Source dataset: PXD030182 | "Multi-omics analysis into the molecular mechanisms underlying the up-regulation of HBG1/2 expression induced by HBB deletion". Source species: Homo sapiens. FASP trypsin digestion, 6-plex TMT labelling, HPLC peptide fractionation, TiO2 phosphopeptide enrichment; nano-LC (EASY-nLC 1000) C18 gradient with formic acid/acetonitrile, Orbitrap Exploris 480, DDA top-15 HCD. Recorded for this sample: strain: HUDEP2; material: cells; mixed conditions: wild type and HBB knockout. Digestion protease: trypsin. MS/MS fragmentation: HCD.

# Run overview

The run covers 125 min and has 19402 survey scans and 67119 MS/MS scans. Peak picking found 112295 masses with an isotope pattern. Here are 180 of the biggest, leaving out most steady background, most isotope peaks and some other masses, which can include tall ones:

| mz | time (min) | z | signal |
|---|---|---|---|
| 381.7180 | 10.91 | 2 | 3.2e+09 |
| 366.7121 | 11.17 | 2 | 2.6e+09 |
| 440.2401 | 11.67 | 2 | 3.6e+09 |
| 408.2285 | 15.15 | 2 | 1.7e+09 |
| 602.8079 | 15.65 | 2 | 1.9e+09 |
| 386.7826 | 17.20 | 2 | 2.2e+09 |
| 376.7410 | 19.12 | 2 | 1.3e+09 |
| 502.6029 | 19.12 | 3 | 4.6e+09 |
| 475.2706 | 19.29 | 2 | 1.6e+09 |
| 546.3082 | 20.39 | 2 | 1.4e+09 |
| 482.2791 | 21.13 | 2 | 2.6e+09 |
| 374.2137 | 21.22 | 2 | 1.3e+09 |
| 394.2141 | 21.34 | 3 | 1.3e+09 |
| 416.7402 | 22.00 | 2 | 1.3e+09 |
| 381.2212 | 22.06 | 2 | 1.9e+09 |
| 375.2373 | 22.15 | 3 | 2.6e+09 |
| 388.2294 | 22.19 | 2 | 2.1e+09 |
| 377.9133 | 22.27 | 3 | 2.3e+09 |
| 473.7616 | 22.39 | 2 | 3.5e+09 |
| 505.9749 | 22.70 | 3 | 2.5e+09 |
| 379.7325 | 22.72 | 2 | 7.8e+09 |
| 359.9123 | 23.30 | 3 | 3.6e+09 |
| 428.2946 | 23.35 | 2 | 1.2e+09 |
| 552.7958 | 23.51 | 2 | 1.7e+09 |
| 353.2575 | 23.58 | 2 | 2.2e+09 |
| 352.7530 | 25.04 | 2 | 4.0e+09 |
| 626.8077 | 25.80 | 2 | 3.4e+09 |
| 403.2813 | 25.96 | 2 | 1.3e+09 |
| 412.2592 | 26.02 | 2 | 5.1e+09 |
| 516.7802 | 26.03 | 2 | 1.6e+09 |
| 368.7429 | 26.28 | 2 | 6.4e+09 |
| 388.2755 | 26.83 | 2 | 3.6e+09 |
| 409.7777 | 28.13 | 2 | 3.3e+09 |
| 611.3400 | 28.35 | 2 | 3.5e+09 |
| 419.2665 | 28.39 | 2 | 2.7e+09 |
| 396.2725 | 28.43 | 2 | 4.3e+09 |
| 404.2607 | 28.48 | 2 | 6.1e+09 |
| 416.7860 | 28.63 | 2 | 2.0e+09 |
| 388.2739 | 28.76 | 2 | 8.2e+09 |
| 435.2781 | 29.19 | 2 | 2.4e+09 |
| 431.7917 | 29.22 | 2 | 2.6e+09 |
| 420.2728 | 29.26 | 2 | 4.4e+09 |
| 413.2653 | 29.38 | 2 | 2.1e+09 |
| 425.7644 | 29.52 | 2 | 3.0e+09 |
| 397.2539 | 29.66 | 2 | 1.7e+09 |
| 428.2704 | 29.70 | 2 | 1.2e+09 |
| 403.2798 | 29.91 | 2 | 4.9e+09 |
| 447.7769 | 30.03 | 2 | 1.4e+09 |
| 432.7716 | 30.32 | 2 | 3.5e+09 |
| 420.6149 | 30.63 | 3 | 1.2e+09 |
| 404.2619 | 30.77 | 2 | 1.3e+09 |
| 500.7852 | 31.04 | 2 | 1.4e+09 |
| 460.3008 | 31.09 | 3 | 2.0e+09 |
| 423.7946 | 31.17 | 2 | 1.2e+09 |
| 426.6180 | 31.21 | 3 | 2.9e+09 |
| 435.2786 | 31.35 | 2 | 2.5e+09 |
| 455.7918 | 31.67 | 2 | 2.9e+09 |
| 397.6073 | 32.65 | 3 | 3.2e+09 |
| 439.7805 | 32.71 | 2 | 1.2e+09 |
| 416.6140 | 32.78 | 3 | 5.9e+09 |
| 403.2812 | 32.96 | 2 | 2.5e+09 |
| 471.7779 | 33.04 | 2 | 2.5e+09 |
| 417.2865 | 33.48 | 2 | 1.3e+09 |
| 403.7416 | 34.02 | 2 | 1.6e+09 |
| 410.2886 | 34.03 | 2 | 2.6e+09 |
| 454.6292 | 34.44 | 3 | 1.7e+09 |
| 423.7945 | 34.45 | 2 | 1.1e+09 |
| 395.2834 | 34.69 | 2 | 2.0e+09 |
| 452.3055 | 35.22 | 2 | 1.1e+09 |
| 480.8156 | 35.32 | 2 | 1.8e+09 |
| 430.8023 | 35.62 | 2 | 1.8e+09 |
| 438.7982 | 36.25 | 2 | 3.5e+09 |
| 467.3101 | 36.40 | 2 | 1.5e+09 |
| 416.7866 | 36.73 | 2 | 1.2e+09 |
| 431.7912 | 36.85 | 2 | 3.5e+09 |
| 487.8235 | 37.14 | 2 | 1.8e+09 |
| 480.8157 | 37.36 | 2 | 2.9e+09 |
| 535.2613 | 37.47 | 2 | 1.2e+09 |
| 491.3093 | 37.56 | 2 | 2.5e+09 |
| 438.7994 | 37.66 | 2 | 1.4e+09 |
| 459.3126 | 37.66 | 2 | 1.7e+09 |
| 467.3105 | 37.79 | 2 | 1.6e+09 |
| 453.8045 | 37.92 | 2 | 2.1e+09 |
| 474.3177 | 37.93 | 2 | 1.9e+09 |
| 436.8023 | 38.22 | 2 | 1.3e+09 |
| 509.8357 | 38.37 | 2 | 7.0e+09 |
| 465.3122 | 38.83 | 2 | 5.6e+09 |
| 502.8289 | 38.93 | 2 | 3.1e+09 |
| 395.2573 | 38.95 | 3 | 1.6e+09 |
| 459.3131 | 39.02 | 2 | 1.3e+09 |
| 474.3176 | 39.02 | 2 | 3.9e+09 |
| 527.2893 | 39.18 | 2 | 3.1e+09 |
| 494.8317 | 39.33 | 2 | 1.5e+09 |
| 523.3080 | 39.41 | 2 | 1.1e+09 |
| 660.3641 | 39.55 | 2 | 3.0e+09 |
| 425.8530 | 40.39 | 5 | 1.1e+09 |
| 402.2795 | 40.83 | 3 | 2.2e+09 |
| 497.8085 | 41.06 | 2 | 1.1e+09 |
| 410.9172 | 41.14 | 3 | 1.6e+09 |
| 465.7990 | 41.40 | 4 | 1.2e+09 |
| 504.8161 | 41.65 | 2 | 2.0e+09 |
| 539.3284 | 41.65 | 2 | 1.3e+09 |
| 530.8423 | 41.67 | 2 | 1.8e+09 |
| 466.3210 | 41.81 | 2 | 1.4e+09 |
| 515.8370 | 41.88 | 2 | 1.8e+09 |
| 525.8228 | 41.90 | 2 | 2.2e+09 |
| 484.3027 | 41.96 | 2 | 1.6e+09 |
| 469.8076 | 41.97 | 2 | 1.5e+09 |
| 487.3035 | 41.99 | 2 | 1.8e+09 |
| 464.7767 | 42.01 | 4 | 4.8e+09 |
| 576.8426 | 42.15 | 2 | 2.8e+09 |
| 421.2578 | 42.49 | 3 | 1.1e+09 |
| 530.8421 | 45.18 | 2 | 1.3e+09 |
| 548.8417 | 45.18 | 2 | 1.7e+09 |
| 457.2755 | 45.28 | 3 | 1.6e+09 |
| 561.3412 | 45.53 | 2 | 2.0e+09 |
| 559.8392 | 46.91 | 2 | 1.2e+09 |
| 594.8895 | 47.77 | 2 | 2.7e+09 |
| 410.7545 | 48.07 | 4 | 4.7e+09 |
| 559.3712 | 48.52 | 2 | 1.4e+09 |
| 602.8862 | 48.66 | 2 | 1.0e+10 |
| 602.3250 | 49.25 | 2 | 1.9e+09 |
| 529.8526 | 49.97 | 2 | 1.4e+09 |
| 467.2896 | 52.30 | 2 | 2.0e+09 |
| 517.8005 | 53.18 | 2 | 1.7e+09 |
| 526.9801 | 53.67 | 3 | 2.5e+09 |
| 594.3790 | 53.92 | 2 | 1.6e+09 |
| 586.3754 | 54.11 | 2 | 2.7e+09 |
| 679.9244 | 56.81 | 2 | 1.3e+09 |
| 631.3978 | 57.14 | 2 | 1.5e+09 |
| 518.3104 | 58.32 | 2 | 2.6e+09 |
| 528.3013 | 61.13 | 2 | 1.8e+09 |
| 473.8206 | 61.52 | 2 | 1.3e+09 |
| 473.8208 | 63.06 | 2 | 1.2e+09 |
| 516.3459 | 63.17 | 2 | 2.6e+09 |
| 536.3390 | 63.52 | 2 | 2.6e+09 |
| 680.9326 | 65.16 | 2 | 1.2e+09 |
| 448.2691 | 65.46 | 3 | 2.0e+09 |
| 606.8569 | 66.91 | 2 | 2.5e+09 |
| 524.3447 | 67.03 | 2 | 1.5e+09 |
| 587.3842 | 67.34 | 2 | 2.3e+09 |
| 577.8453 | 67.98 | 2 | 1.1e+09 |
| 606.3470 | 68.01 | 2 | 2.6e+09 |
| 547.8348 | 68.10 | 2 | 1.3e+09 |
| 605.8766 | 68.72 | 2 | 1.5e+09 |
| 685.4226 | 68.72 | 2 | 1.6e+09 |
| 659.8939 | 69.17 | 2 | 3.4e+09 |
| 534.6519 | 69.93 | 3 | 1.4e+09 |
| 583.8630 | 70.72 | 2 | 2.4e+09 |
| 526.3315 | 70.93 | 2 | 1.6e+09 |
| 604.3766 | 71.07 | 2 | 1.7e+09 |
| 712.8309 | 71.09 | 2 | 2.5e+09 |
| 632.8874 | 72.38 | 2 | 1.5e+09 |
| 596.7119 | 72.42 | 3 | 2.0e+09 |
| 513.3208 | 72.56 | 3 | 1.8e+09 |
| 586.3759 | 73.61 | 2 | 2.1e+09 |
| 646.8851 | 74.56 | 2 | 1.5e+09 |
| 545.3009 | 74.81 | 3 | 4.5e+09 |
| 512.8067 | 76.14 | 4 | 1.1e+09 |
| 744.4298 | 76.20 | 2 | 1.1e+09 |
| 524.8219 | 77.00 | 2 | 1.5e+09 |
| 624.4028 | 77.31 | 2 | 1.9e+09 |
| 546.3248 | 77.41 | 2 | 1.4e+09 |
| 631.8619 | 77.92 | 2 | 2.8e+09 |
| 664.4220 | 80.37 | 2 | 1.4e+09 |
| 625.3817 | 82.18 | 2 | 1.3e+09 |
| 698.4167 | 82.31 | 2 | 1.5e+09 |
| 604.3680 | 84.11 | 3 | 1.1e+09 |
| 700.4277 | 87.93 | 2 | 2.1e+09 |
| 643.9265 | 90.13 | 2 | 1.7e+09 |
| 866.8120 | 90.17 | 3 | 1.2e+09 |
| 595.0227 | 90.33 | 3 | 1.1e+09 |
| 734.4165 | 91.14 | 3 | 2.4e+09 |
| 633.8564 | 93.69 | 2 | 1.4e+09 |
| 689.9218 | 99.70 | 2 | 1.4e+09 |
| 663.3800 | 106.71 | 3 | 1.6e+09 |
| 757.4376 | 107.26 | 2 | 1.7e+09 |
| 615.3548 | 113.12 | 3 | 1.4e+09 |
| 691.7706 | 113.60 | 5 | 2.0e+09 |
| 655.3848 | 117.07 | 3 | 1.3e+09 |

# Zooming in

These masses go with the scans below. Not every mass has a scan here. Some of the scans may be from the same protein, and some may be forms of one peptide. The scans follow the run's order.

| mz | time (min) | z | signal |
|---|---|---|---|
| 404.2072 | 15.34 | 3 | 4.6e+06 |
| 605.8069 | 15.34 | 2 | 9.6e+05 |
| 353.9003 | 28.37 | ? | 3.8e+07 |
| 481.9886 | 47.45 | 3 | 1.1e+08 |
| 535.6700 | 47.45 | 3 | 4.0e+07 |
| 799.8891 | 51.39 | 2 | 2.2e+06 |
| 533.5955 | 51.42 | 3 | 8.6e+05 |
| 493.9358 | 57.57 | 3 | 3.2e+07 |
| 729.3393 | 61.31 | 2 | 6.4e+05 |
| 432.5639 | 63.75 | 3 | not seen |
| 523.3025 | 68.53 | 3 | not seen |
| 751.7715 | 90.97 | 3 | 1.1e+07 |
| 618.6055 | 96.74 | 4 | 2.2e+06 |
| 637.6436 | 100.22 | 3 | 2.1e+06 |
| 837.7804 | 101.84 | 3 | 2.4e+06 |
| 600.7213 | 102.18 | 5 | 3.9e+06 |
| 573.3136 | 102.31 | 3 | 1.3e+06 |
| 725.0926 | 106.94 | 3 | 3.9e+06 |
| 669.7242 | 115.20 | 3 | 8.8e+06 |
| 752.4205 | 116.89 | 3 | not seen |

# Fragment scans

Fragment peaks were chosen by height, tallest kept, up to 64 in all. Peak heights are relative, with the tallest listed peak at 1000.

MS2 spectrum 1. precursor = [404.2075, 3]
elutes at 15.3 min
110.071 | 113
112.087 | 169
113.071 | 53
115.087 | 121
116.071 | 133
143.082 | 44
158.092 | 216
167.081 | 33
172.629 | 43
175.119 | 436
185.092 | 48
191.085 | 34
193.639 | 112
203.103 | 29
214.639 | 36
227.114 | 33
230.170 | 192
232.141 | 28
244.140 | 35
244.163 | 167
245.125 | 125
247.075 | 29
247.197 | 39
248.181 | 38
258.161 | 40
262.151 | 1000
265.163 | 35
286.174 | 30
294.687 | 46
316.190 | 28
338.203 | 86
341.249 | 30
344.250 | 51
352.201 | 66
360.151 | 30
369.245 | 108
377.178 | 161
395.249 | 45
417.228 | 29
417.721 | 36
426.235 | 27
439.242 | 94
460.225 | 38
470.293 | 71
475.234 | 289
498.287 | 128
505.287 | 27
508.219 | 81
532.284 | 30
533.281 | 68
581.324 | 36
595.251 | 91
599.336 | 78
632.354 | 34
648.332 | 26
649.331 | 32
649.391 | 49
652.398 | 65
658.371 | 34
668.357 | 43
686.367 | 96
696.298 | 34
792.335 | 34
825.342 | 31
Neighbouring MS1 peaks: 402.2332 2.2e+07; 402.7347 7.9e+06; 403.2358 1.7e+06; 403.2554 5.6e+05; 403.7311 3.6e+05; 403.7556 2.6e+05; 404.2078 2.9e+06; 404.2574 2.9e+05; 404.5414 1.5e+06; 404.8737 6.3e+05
Candidate sequences:
1. [+229.1629]-RETSMDSR (0.99)
From: PC4 and SFRS1-interacting protein (PSIP1, O75475)
Identified fragments: 175.12 [y1], 262.15 [y2], 377.18 [y3], 508.22 [y4], 595.25 [y5], 696.30 [y6], 825.34 [y7], 193.64 [b1^2], 258.16 [b2^2], 352.20 [b4^2], 417.72 [b5^2], 475.23 [b6^2], 158.09 [y1-NH3], 244.14 [y2-H2O], 245.13 [y2-NH3], 360.15 [y3-NH3], 498.29 [b2-NH3], 599.34 [b3-NH3], 686.37 [b4-NH3], 247.08 [int(MD)], 112.09 [immonium R-NH3], 230.17 [cleaved tag]

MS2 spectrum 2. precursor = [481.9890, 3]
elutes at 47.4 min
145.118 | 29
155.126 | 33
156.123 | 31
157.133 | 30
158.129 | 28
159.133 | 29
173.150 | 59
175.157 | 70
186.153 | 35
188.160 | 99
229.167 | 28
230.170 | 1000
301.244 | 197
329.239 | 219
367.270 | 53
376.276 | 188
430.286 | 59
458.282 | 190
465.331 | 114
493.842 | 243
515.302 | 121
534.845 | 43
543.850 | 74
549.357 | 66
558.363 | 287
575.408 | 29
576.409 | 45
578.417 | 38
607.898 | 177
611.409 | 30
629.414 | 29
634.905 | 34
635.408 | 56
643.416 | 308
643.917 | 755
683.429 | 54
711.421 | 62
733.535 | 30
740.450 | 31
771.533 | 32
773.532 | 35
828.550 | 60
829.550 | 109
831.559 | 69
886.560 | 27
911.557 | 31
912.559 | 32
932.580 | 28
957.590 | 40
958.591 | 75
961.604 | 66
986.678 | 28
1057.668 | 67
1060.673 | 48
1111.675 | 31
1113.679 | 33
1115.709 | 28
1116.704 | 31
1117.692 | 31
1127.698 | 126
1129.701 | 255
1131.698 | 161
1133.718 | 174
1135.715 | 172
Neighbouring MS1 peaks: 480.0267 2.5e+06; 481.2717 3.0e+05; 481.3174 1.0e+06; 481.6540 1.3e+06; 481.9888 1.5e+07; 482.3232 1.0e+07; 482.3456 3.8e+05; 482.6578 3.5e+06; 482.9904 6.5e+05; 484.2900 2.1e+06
Candidate sequences:
1. [+229.1629]-VEGPVK[+229.1629]K[+229.1629] (0.99)
From: Pyridoxine-5'-phosphate oxidase (PNPO, Q9NVS9)
Identified fragments: 376.28 [y1], 733.54 [y2], 367.27 [y2^2], 465.33 [y4^2], 986.68 [y5], 493.84 [y5^2], 558.36 [y6^2], 329.24 [b1], 458.28 [b2], 515.30 [b3], 711.42 [b5], 534.85 [b6^2], 549.36 [y6-H2O^2], 301.24 [a1], 430.29 [a2], 683.43 [a5], 611.41 [int(GPVK[+229.1629])], 230.17 [cleaved tag]

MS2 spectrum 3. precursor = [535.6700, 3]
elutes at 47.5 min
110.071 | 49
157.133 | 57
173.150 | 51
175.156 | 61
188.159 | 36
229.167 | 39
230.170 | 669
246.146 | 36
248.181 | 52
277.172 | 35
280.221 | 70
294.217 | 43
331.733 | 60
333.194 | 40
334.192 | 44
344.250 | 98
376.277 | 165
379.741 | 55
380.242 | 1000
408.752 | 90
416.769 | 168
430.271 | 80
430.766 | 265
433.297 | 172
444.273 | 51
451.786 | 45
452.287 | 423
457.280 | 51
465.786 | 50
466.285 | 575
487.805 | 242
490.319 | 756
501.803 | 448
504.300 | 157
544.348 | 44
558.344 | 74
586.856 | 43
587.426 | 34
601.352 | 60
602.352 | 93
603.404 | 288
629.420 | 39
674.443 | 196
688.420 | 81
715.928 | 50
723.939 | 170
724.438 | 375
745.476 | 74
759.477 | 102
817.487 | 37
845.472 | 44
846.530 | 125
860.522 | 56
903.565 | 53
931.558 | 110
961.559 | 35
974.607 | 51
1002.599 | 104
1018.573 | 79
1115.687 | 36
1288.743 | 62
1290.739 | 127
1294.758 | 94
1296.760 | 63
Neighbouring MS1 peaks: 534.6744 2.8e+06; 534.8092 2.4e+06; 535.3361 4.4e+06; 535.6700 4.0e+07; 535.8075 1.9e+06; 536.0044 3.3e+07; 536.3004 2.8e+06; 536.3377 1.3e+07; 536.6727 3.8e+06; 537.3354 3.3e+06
Candidate sequences:
1. [+229.1629]-K[+229.1629]GDTAALGGK[+229.1629] (0.99)
From: Protein canopy homolog 3 (CNPY3, Q9BT09)
Identified fragments: 376.28 [y1], 433.30 [y2], 490.32 [y3], 603.40 [y4], 674.44 [y5], 745.48 [y6], 846.53 [y7], 961.56 [y8], 1018.57 [y9], 587.43 [b1], 294.22 [b1^2], 759.48 [b3], 380.24 [b3^2], 860.52 [b4], 430.77 [b4^2], 931.56 [b5], 466.29 [b5^2], 1002.60 [b6], 501.80 [b6^2], 1115.69 [b7], 558.34 [b7^2], 586.86 [b8^2], 457.28 [b5-H2O^2], 903.57 [a5], 974.61 [a6], 230.17 [cleaved tag]

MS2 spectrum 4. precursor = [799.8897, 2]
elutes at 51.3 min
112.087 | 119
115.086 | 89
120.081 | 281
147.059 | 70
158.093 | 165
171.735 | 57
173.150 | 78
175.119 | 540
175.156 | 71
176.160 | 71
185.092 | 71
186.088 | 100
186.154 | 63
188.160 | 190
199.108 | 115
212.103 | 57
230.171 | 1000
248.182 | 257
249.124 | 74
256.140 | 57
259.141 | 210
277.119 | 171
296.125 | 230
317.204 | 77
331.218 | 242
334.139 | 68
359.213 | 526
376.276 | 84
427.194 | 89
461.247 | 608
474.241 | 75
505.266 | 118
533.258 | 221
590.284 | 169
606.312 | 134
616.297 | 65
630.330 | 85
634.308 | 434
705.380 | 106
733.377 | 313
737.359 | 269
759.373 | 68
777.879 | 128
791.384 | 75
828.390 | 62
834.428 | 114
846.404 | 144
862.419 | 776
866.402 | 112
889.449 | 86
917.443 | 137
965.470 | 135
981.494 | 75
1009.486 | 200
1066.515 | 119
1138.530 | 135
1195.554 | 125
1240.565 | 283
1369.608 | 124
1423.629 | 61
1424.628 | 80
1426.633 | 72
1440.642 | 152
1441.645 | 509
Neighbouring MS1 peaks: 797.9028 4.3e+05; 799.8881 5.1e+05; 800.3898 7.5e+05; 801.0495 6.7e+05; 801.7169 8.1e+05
Candidate sequences:
1. [+229.1629]-EC[+71.0371]TVEFEGQTR (0.90)
From: Vacuolar protein sorting-associated protein 8 homolog (VPS8, Q8N3P4)
Identified fragments: 175.12 [y1], 461.25 [y4], 590.28 [y5], 737.36 [y6], 866.40 [y7], 965.47 [y8], 1066.52 [y9], 1240.57 [y10], 359.21 [b1], 533.26 [b2], 634.31 [b3], 733.38 [b4], 862.42 [b5], 1009.49 [b6], 1138.53 [b7], 1195.55 [b8], 158.09 [y1-NH3], 259.14 [y2-NH3], 616.30 [b3-H2O], 331.22 [a1], 505.27 [a2], 606.31 [a3], 705.38 [a4], 834.43 [a5], 981.49 [a6], 186.09 [int(GQ)], 249.12 [int(EF-CO)], 277.12 [int(EF)], 334.14 [int(FEG)], 112.09 [immonium R-NH3], 120.08 [immonium F], 230.17 [cleaved tag]

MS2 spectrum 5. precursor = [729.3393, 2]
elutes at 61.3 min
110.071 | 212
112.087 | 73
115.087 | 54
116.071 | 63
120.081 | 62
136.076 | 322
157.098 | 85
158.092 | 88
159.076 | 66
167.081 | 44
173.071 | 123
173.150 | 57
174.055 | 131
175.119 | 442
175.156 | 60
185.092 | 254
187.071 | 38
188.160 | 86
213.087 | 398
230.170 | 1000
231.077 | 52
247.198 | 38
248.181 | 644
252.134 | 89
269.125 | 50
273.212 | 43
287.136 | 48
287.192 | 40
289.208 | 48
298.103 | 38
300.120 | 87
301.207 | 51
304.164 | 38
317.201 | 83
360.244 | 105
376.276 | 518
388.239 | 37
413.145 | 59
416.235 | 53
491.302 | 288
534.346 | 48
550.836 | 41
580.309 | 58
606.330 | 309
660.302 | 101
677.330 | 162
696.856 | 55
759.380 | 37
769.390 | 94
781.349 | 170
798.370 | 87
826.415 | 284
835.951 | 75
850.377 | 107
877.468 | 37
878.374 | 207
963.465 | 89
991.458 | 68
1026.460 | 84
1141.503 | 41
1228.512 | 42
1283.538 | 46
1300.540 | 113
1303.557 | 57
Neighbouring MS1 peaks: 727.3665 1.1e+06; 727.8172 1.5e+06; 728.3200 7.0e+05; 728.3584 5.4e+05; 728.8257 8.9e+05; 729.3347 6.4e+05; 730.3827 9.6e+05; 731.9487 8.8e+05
Candidate sequences:
1. [+229.1629]-GEEDW[+31.9898]LYER (0.90)
From: Pyridoxine-5'-phosphate oxidase (PNPO, Q9NVS9)
Identified fragments: 175.12 [y1], 304.16 [y2], 580.31 [y4], 287.19 [b1], 416.24 [b2], 660.30 [b4], 878.37 [b5], 991.46 [b6], 158.09 [y1-NH3], 287.14 [y2-NH3], 781.35 [y5-NH3], 388.24 [a2], 850.38 [a5], 963.47 [a6], 112.09 [immonium R-NH3], 136.08 [immonium Y], 230.17 [cleaved tag]

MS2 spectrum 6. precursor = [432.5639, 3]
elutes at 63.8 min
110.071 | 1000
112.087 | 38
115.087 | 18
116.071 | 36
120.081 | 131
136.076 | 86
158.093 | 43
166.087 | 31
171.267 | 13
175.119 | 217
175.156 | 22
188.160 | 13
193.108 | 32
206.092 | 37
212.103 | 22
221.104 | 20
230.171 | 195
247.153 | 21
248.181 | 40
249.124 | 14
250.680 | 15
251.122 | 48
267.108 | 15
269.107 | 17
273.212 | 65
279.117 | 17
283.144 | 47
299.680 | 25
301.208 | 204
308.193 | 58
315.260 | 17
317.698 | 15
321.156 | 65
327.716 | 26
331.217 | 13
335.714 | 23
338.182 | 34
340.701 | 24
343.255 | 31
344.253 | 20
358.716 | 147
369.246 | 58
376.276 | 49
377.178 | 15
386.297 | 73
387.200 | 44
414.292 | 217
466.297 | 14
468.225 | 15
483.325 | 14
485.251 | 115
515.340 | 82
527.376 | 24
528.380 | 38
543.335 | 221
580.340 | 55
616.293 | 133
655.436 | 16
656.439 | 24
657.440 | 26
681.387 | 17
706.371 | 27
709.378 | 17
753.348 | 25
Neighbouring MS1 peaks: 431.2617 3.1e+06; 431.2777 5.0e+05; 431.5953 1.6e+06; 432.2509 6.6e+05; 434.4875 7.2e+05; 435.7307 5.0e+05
Candidate sequences:
1. [+229.1629]-AIEHMFYR (0.99)
From: WASH complex subunit 4 (WASHC4, Q2M389)
Identified fragments: 175.12 [y1], 338.18 [y2], 485.25 [y3], 616.29 [y4], 753.35 [y5], 377.18 [y5^2], 301.21 [b1], 414.29 [b2], 543.34 [b3], 340.70 [b4^2], 158.09 [y1-NH3], 321.16 [y2-NH3], 468.23 [y3-NH3], 273.21 [a1], 386.30 [a2], 515.34 [a3], 251.12 [int(MF-CO)], 267.11 [int(EH)], 269.11 [int(HM)], 279.12 [int(MF)], 110.07 [immonium H], 112.09 [immonium R-NH3], 120.08 [immonium F], 136.08 [immonium Y], 230.17 [cleaved tag]

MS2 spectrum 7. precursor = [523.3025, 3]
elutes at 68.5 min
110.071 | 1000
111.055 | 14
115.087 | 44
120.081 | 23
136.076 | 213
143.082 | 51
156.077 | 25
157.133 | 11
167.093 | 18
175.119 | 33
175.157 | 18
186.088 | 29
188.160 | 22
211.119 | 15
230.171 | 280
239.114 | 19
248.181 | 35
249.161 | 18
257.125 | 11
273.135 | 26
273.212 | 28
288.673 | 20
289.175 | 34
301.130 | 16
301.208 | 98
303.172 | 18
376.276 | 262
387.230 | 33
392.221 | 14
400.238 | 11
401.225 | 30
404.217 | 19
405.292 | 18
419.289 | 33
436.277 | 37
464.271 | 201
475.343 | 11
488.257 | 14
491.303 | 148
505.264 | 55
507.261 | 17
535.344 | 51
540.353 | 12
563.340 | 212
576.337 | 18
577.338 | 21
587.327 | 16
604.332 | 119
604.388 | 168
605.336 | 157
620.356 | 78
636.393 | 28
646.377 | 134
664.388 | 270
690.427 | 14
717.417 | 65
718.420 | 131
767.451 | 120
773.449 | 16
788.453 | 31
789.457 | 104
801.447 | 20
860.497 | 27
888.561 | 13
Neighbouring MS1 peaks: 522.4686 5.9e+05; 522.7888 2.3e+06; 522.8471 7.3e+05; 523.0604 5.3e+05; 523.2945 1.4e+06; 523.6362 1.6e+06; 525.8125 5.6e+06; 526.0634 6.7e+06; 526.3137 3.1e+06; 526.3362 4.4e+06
Candidate sequences:
1. [+229.1629]-AYVTHYLDK[+229.1629] (0.99)
From: WASH complex subunit 4 (WASHC4, Q2M389)
Identified fragments: 376.28 [y1], 491.30 [y2], 604.39 [y3], 767.45 [y4], 301.21 [b1], 464.27 [b2], 563.34 [b3], 664.39 [b4], 801.45 [b5], 401.23 [b5^2], 646.38 [b4-H2O], 392.22 [b5-H2O^2], 273.21 [a1], 436.28 [a2], 535.34 [a3], 636.39 [a4], 773.45 [a5], 211.12 [int(TH-CO)], 239.11 [int(TH)], 273.14 [int(HY-CO)], 301.13 [int(HY)], 110.07 [immonium H], 136.08 [immonium Y], 230.17 [cleaved tag]

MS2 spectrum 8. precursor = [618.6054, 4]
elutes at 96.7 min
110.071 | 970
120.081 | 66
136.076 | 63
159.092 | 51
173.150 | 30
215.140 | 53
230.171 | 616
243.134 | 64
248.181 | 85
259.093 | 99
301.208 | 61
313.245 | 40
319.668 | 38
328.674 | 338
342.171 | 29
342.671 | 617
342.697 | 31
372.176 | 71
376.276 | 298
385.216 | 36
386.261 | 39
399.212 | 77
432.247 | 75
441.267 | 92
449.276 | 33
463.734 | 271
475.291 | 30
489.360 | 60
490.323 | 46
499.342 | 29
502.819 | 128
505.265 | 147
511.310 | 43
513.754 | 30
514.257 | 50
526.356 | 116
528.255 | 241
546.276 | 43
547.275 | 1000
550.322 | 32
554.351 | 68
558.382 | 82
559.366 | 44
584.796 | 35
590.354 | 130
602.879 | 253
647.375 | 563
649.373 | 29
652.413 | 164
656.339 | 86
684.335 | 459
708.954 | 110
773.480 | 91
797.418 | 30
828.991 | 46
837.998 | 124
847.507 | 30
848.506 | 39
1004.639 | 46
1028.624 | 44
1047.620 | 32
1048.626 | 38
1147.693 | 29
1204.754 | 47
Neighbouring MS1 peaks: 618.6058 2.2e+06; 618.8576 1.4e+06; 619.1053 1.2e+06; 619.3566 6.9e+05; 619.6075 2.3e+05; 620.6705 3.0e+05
Candidate sequences:
1. [+229.1629]-AMDHIEELVSLK[+229.1629]PC[+71.0371]K[+229.1629] (0.90)
From: Vacuolar protein sorting-associated protein 8 homolog (VPS8, Q8N3P4)
Identified fragments: 376.28 [y1], 550.32 [y2], 647.38 [y3], 1004.64 [y4], 502.82 [y4^2], 559.37 [y5^2], 1204.75 [y6], 602.88 [y6^2], 652.41 [y7^2], 708.95 [y8^2], 773.48 [y9^2], 838.00 [y10^2], 301.21 [b1], 432.25 [b2], 547.28 [b3], 684.34 [b4], 342.67 [b4^2], 797.42 [b5], 399.21 [b5^2], 463.73 [b6^2], 528.26 [b7^2], 584.80 [b8^2], 828.99 [y10-H2O^2], 656.34 [a4], 215.14 [int(IE-CO)], 243.13 [int(IE)], 259.09 [int(EE)], 372.18 [int(IEE)], 558.38 [int(SLK[+229.1629])], 110.07 [immonium H], 230.17 [cleaved tag]

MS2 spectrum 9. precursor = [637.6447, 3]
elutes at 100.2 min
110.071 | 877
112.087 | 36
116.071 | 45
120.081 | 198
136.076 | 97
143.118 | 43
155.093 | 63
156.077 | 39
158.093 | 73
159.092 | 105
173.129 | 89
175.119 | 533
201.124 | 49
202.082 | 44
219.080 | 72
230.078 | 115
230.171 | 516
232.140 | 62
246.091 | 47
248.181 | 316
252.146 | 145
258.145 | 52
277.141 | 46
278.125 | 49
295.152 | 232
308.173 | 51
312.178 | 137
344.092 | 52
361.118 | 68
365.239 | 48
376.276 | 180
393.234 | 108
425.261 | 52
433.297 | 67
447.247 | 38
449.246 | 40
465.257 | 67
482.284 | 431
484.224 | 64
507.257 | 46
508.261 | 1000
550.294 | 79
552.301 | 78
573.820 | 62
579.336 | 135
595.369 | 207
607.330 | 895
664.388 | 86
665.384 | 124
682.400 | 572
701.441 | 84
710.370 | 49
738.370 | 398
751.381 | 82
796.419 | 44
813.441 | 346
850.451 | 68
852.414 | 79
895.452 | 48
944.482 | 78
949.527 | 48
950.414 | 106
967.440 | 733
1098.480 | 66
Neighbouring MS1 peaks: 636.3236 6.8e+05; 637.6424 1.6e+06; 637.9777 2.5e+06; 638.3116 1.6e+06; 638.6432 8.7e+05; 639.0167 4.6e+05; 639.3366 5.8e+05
Candidate sequences:
1. [+229.1629]-YDVMNDMMSLGIHR (0.99)
From: 2-methoxy-6-polyprenyl-1,4-benzoquinol methylase, mitochondrial (COQ5, Q5HYK3)
Identified fragments: 175.12 [y1], 312.18 [y2], 425.26 [y3], 482.28 [y4], 595.37 [y5], 682.40 [y6], 813.44 [y7], 944.48 [y8], 393.23 [b1], 508.26 [b2], 607.33 [b3], 738.37 [b4], 852.41 [b5], 967.44 [b6], 1098.48 [b7], 158.09 [y1-NH3], 295.15 [y2-NH3], 465.26 [y4-NH3], 664.39 [y6-H2O], 796.42 [y7-NH3], 950.41 [b6-NH3], 365.24 [a1], 579.34 [a3], 710.37 [a4], 173.13 [int(SL-CO)], 201.12 [int(SL)], 202.08 [int(ND-CO)], 219.08 [int(MS)], 230.08 [int(ND)], 246.09 [int(MN)], 258.15 [int(SLG)], 308.17 [int(GIH)], 361.12 [int(MND)], 110.07 [immonium H], 112.09 [immonium R-NH3], 136.08 [immonium Y], 230.17 [cleaved tag]

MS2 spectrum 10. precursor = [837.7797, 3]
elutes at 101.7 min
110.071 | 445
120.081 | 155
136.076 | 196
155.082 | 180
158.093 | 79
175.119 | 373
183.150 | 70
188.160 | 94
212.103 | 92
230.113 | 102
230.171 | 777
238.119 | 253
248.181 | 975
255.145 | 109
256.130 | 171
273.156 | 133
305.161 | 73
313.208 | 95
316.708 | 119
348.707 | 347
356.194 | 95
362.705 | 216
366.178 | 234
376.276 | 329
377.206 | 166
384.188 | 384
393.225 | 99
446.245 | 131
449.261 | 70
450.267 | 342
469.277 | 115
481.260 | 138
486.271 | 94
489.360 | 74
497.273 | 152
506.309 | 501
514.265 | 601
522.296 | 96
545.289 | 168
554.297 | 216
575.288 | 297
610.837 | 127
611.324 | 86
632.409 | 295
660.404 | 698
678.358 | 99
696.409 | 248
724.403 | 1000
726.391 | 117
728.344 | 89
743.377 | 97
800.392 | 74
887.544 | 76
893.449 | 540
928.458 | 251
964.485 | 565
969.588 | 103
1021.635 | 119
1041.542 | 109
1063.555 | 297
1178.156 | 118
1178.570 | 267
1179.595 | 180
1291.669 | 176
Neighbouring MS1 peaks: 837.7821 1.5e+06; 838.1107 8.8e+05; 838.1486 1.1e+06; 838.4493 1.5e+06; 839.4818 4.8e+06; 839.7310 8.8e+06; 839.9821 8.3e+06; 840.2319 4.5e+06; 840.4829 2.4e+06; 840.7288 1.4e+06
Candidate sequences:
1. [+229.1629]-M[+15.9949]HPLPGTQLLDVAGGTGDIAFR (0.99)
From: 2-methoxy-6-polyprenyl-1,4-benzoquinol methylase, mitochondrial (COQ5, Q5HYK3)
Identified fragments: 175.12 [y1], 393.23 [y3], 506.31 [y4], 678.36 [y6], 893.45 [y9], 964.49 [y10], 1063.56 [y11], 1291.67 [y13], 377.21 [b1], 514.27 [b2], 611.32 [b3], 724.40 [b4], 362.71 [b4^2], 554.30 [b8^2], 610.84 [b9^2], 158.09 [y1-NH3], 305.16 [y2-NH3], 450.27 [b2-CH4SO], 660.40 [b4-CH4SO], 481.26 [b7-H2O^2], 545.29 [b8-H2O^2], 486.27 [a2], 696.41 [a4], 155.08 [int(PG)], 212.10 [int(TQ-H2O)], 230.11 [int(TQ)], 238.12 [int(PGT-H2O)], 256.13 [int(PGT)], 384.19 [int(PGTQ)], 497.27 [int(PGTQL)], 110.07 [immonium H], 120.08 [immonium F], 230.17 [cleaved tag]

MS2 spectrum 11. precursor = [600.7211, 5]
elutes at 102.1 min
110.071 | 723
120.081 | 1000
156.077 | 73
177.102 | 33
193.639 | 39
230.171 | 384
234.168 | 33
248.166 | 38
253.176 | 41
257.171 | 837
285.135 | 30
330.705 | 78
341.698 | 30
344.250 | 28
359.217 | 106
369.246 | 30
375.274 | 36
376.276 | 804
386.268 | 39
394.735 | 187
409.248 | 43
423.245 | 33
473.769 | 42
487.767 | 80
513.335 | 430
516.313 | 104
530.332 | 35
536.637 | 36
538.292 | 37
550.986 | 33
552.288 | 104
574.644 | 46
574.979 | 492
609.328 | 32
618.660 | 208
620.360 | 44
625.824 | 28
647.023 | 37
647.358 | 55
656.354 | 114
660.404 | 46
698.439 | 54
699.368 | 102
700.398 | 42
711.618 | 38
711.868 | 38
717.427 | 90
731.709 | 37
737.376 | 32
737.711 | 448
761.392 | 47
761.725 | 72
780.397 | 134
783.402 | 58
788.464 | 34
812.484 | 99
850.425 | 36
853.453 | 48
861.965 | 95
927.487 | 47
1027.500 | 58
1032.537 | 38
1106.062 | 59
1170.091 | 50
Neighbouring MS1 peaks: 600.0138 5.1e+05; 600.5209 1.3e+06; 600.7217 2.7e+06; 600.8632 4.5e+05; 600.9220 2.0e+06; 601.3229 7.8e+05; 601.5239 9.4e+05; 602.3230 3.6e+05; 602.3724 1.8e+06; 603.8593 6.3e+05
Candidate sequences:
1. [+229.1629]-RFPSQEEFK[+229.1629]DMIEDAGFHK[+229.1629] via the M+1 peak (0.99)
From: 2-methoxy-6-polyprenyl-1,4-benzoquinol methylase, mitochondrial (COQ5, Q5HYK3)
Identified fragments: 376.28 [y1], 513.34 [y2], 257.17 [y2^2], 660.40 [y3], 330.71 [y3^2], 788.46 [y5], 394.74 [y5^2], 1032.54 [y7], 386.27 [b1], 193.64 [b1^2], 717.43 [b4], 359.22 [b4^2], 423.25 [b5^2], 487.77 [b6^2], 552.29 [b7^2], 625.82 [b8^2], 536.64 [b9^3], 861.97 [b10^2], 574.98 [b10^3], 927.49 [b11^2], 618.66 [b11^3], 656.35 [b12^3], 699.37 [b13^3], 1106.06 [b14^2], 737.71 [b14^3], 761.39 [b15^3], 1170.09 [b16^2], 780.40 [b16^3], 516.31 [b2-NH3], 700.40 [b4-NH3], 853.45 [b10-NH3^2], 285.14 [int(FH)], 620.36 [int(FK[+229.1629]D)], 110.07 [immonium H], 120.08 [immonium F], 230.17 [cleaved tag], 761.73 [b15^3 M+1]

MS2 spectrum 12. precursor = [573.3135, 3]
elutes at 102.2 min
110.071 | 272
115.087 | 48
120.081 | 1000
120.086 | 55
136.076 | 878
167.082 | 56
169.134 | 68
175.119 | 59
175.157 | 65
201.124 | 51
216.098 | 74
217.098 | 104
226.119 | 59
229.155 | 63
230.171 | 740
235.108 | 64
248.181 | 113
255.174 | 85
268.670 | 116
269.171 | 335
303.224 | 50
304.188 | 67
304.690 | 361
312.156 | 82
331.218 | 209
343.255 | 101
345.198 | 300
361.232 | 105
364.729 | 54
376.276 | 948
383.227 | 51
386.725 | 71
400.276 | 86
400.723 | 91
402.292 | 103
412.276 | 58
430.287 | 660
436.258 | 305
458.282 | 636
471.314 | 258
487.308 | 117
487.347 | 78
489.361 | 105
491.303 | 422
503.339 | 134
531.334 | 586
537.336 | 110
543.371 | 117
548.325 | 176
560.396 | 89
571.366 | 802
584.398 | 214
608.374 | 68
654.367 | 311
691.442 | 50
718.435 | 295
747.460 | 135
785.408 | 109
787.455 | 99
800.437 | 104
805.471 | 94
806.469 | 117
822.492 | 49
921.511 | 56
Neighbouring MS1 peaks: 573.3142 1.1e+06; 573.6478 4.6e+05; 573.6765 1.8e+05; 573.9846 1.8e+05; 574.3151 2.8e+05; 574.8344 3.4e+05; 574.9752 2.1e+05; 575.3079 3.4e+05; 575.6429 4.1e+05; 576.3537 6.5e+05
Candidate sequences:
1. [+229.1629]-DLLFSQMYDK[+229.1629] (0.99)
From: Vacuolar protein sorting-associated protein 8 homolog (VPS8, Q8N3P4)
Identified fragments: 376.28 [y1], 491.30 [y2], 654.37 [y3], 785.41 [y4], 345.20 [b1], 458.28 [b2], 571.37 [b3], 718.44 [b4], 805.47 [b5], 787.46 [b5-H2O], 430.29 [a2], 543.37 [a3], 216.10 [int(SQ)], 217.10 [int(FS-H2O)], 235.11 [int(FS)], 120.08 [immonium F], 136.08 [immonium Y], 230.17 [cleaved tag]

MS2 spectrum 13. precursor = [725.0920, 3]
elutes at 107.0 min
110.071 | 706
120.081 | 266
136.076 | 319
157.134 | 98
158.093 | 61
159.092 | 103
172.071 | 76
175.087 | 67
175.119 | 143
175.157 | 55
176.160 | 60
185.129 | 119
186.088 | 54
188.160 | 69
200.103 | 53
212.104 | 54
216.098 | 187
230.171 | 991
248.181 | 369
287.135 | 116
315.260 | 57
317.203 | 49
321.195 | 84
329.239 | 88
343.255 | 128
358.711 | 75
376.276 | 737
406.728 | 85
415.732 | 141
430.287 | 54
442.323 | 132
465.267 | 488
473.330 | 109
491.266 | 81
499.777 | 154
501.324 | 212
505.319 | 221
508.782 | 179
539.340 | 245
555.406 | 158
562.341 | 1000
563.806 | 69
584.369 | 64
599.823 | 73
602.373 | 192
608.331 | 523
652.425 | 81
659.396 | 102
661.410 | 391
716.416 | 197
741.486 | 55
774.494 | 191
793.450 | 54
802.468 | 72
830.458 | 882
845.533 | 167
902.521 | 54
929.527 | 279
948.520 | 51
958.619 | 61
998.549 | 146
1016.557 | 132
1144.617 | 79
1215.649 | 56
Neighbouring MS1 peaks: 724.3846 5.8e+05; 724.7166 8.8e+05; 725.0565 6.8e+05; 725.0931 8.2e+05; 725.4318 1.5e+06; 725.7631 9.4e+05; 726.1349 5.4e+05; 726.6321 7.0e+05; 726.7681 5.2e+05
Candidate sequences:
1. [+229.1629]-SLATGGNVSQALALVGEK[+229.1629] (0.99)
From: Vacuolar protein sorting-associated protein 8 homolog (VPS8, Q8N3P4)
Identified fragments: 376.28 [y1], 505.32 [y2], 562.34 [y3], 661.41 [y4], 774.49 [y5], 845.53 [y6], 958.62 [y7], 317.20 [b1], 430.29 [b2], 501.32 [b3], 602.37 [b4], 659.40 [b5], 716.42 [b6], 830.46 [b7], 929.53 [b8], 1016.56 [b9], 1144.62 [b10], 1215.65 [b11], 998.55 [b9-H2O], 473.33 [a3], 802.47 [a7], 157.13 [int(LA-CO)], 172.07 [int(GN)], 185.13 [int(LA)], 200.10 [int(QA)], 216.10 [int(SQ)], 287.14 [int(SQA)], 230.17 [cleaved tag]

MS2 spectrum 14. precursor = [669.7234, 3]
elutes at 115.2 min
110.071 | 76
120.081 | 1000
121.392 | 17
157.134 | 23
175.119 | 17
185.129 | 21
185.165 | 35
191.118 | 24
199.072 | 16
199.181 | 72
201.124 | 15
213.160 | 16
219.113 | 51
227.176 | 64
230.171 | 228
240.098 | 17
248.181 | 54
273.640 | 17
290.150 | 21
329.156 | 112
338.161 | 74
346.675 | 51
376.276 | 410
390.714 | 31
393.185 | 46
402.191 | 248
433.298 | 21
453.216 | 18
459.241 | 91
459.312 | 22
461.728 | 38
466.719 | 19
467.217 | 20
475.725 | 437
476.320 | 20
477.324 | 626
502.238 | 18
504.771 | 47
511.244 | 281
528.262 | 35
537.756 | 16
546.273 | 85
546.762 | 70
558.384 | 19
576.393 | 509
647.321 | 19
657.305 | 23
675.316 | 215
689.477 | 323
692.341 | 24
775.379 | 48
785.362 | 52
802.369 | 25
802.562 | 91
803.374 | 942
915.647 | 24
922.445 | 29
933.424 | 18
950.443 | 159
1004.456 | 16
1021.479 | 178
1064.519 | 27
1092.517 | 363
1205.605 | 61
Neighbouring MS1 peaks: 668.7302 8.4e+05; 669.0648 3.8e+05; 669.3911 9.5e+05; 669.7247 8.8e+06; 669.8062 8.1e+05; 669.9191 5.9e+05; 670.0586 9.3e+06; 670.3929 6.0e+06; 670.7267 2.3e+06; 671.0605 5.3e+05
Candidate sequences:
1. [+229.1629]-NDSEQFAALLLVTK[+229.1629] (0.99)
From: Neurochondrin (NCDN, Q9UBB6)
Identified fragments: 376.28 [y1], 477.32 [y2], 576.39 [y3], 689.48 [y4], 802.56 [y5], 915.65 [y6], 459.24 [b2], 546.27 [b3], 675.32 [b4], 803.37 [b5], 950.44 [b6], 1021.48 [b7], 1092.52 [b8], 1205.61 [b9], 459.31 [y2-H2O], 558.38 [y3-H2O], 528.26 [b3-H2O], 657.31 [b4-H2O], 785.36 [b5-H2O], 933.42 [b6-NH3], 1004.46 [b7-NH3], 647.32 [a4], 775.38 [a5], 922.45 [a6], 1064.52 [a8], 157.13 [int(AL-CO)], 185.13 [int(AL)], 185.17 [int(LV-CO)], 191.12 [int(FA-CO)], 199.18 [int(LL-CO)], 201.12 [int(VT)], 213.16 [int(LV)], 219.11 [int(FA)], 227.18 [int(LL)], 290.15 [int(FAA)], 120.08 [immonium F], 230.17 [cleaved tag]

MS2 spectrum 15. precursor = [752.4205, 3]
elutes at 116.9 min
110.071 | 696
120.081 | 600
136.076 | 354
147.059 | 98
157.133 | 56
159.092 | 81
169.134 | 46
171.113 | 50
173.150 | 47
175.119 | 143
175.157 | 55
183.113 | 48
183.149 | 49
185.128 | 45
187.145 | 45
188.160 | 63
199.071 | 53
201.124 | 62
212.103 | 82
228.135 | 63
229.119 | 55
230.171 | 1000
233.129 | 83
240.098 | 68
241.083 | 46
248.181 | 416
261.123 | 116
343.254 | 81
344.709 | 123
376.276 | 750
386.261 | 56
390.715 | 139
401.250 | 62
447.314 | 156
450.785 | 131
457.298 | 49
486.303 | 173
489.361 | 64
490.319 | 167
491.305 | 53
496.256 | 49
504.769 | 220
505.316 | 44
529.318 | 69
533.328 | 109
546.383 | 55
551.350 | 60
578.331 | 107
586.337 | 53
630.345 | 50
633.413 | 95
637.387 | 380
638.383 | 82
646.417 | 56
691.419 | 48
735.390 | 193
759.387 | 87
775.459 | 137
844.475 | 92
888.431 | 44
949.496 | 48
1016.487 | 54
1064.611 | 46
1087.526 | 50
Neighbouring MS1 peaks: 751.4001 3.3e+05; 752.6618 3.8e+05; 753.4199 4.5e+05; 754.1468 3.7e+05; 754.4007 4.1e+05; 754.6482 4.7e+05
Candidate sequences:
1. [+229.1629]-GVFLEC[+71.0371]LEPYILSDK[+229.1629] (0.90)
From: Vacuolar protein sorting-associated protein 8 homolog (VPS8, Q8N3P4)
Identified fragments: 376.28 [y1], 491.31 [y2], 578.33 [y3], 691.42 [y4], 1064.61 [y7], 386.26 [b2], 533.33 [b3], 646.42 [b4], 775.46 [b5], 949.50 [b6], 120.08 [immonium F], 136.08 [immonium Y], 230.17 [cleaved tag]

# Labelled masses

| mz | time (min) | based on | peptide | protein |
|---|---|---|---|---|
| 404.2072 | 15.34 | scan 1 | [+229.1629]-RETSMDSR | PSIP1 |
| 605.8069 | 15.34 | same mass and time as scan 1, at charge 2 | [+229.1629]-RETSMDSR | PSIP1 |
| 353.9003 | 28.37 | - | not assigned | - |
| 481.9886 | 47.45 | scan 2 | [+229.1629]-VEGPVK[+229.1629]K[+229.1629] | PNPO |
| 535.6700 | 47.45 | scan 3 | [+229.1629]-K[+229.1629]GDTAALGGK[+229.1629] | CNPY3 |
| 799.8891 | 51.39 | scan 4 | [+229.1629]-EC[+71.0371]TVEFEGQTR | VPS8 |
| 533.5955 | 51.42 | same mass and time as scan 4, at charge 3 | [+229.1629]-EC[+71.0371]TVEFEGQTR | VPS8 |
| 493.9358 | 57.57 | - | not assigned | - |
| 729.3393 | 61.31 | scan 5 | [+229.1629]-GEEDW[+31.9898]LYER | PNPO |
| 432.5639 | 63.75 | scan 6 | [+229.1629]-AIEHMFYR | WASHC4 |
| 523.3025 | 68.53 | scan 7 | [+229.1629]-AYVTHYLDK[+229.1629] | WASHC4 |
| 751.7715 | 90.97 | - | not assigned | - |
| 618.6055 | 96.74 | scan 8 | [+229.1629]-AMDHIEELVSLK[+229.1629]PC[+71.0371]K[+229.1629] | VPS8 |
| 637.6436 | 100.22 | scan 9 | [+229.1629]-YDVMNDMMSLGIHR | COQ5 |
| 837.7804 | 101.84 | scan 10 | [+229.1629]-M[+15.9949]HPLPGTQLLDVAGGTGDIAFR | COQ5 |
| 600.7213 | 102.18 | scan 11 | [+229.1629]-RFPSQEEFK[+229.1629]DMIEDAGFHK[+229.1629] via the M+1 peak | COQ5 |
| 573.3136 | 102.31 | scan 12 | [+229.1629]-DLLFSQMYDK[+229.1629] | VPS8 |
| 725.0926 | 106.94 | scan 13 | [+229.1629]-SLATGGNVSQALALVGEK[+229.1629] | VPS8 |
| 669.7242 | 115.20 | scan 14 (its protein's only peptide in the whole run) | [+229.1629]-NDSEQFAALLLVTK[+229.1629] | NCDN (rests on one peptide) |
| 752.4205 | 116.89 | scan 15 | [+229.1629]-GVFLEC[+71.0371]LEPYILSDK[+229.1629] | VPS8 |

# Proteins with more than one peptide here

- Scans 2 and 5: 2 peptides of Pyridoxine-5'-phosphate oxidase (PNPO, Q9NVS9). These scans cover residues 142-148 and 250-258 of its 261 residues.
- Scans 4, 8, 12, 13 and 15: 5 peptides of Vacuolar protein sorting-associated protein 8 homolog (VPS8, Q8N3P4). These scans cover residues 454-471, 595-604, 613-627, 961-975 and 1293-1303 of its 1428 residues.
- Scans 6 and 7: 2 peptides of WASH complex subunit 4 (WASHC4, Q2M389). These scans cover residues 485-492 and 727-735 of its 1173 residues.
- Scans 9, 10 and 11: 3 peptides of 2-methoxy-6-polyprenyl-1,4-benzoquinol methylase, mitochondrial (COQ5, Q5HYK3). These scans cover residues 79-92, 102-123 and 290-308 of its 327 residues.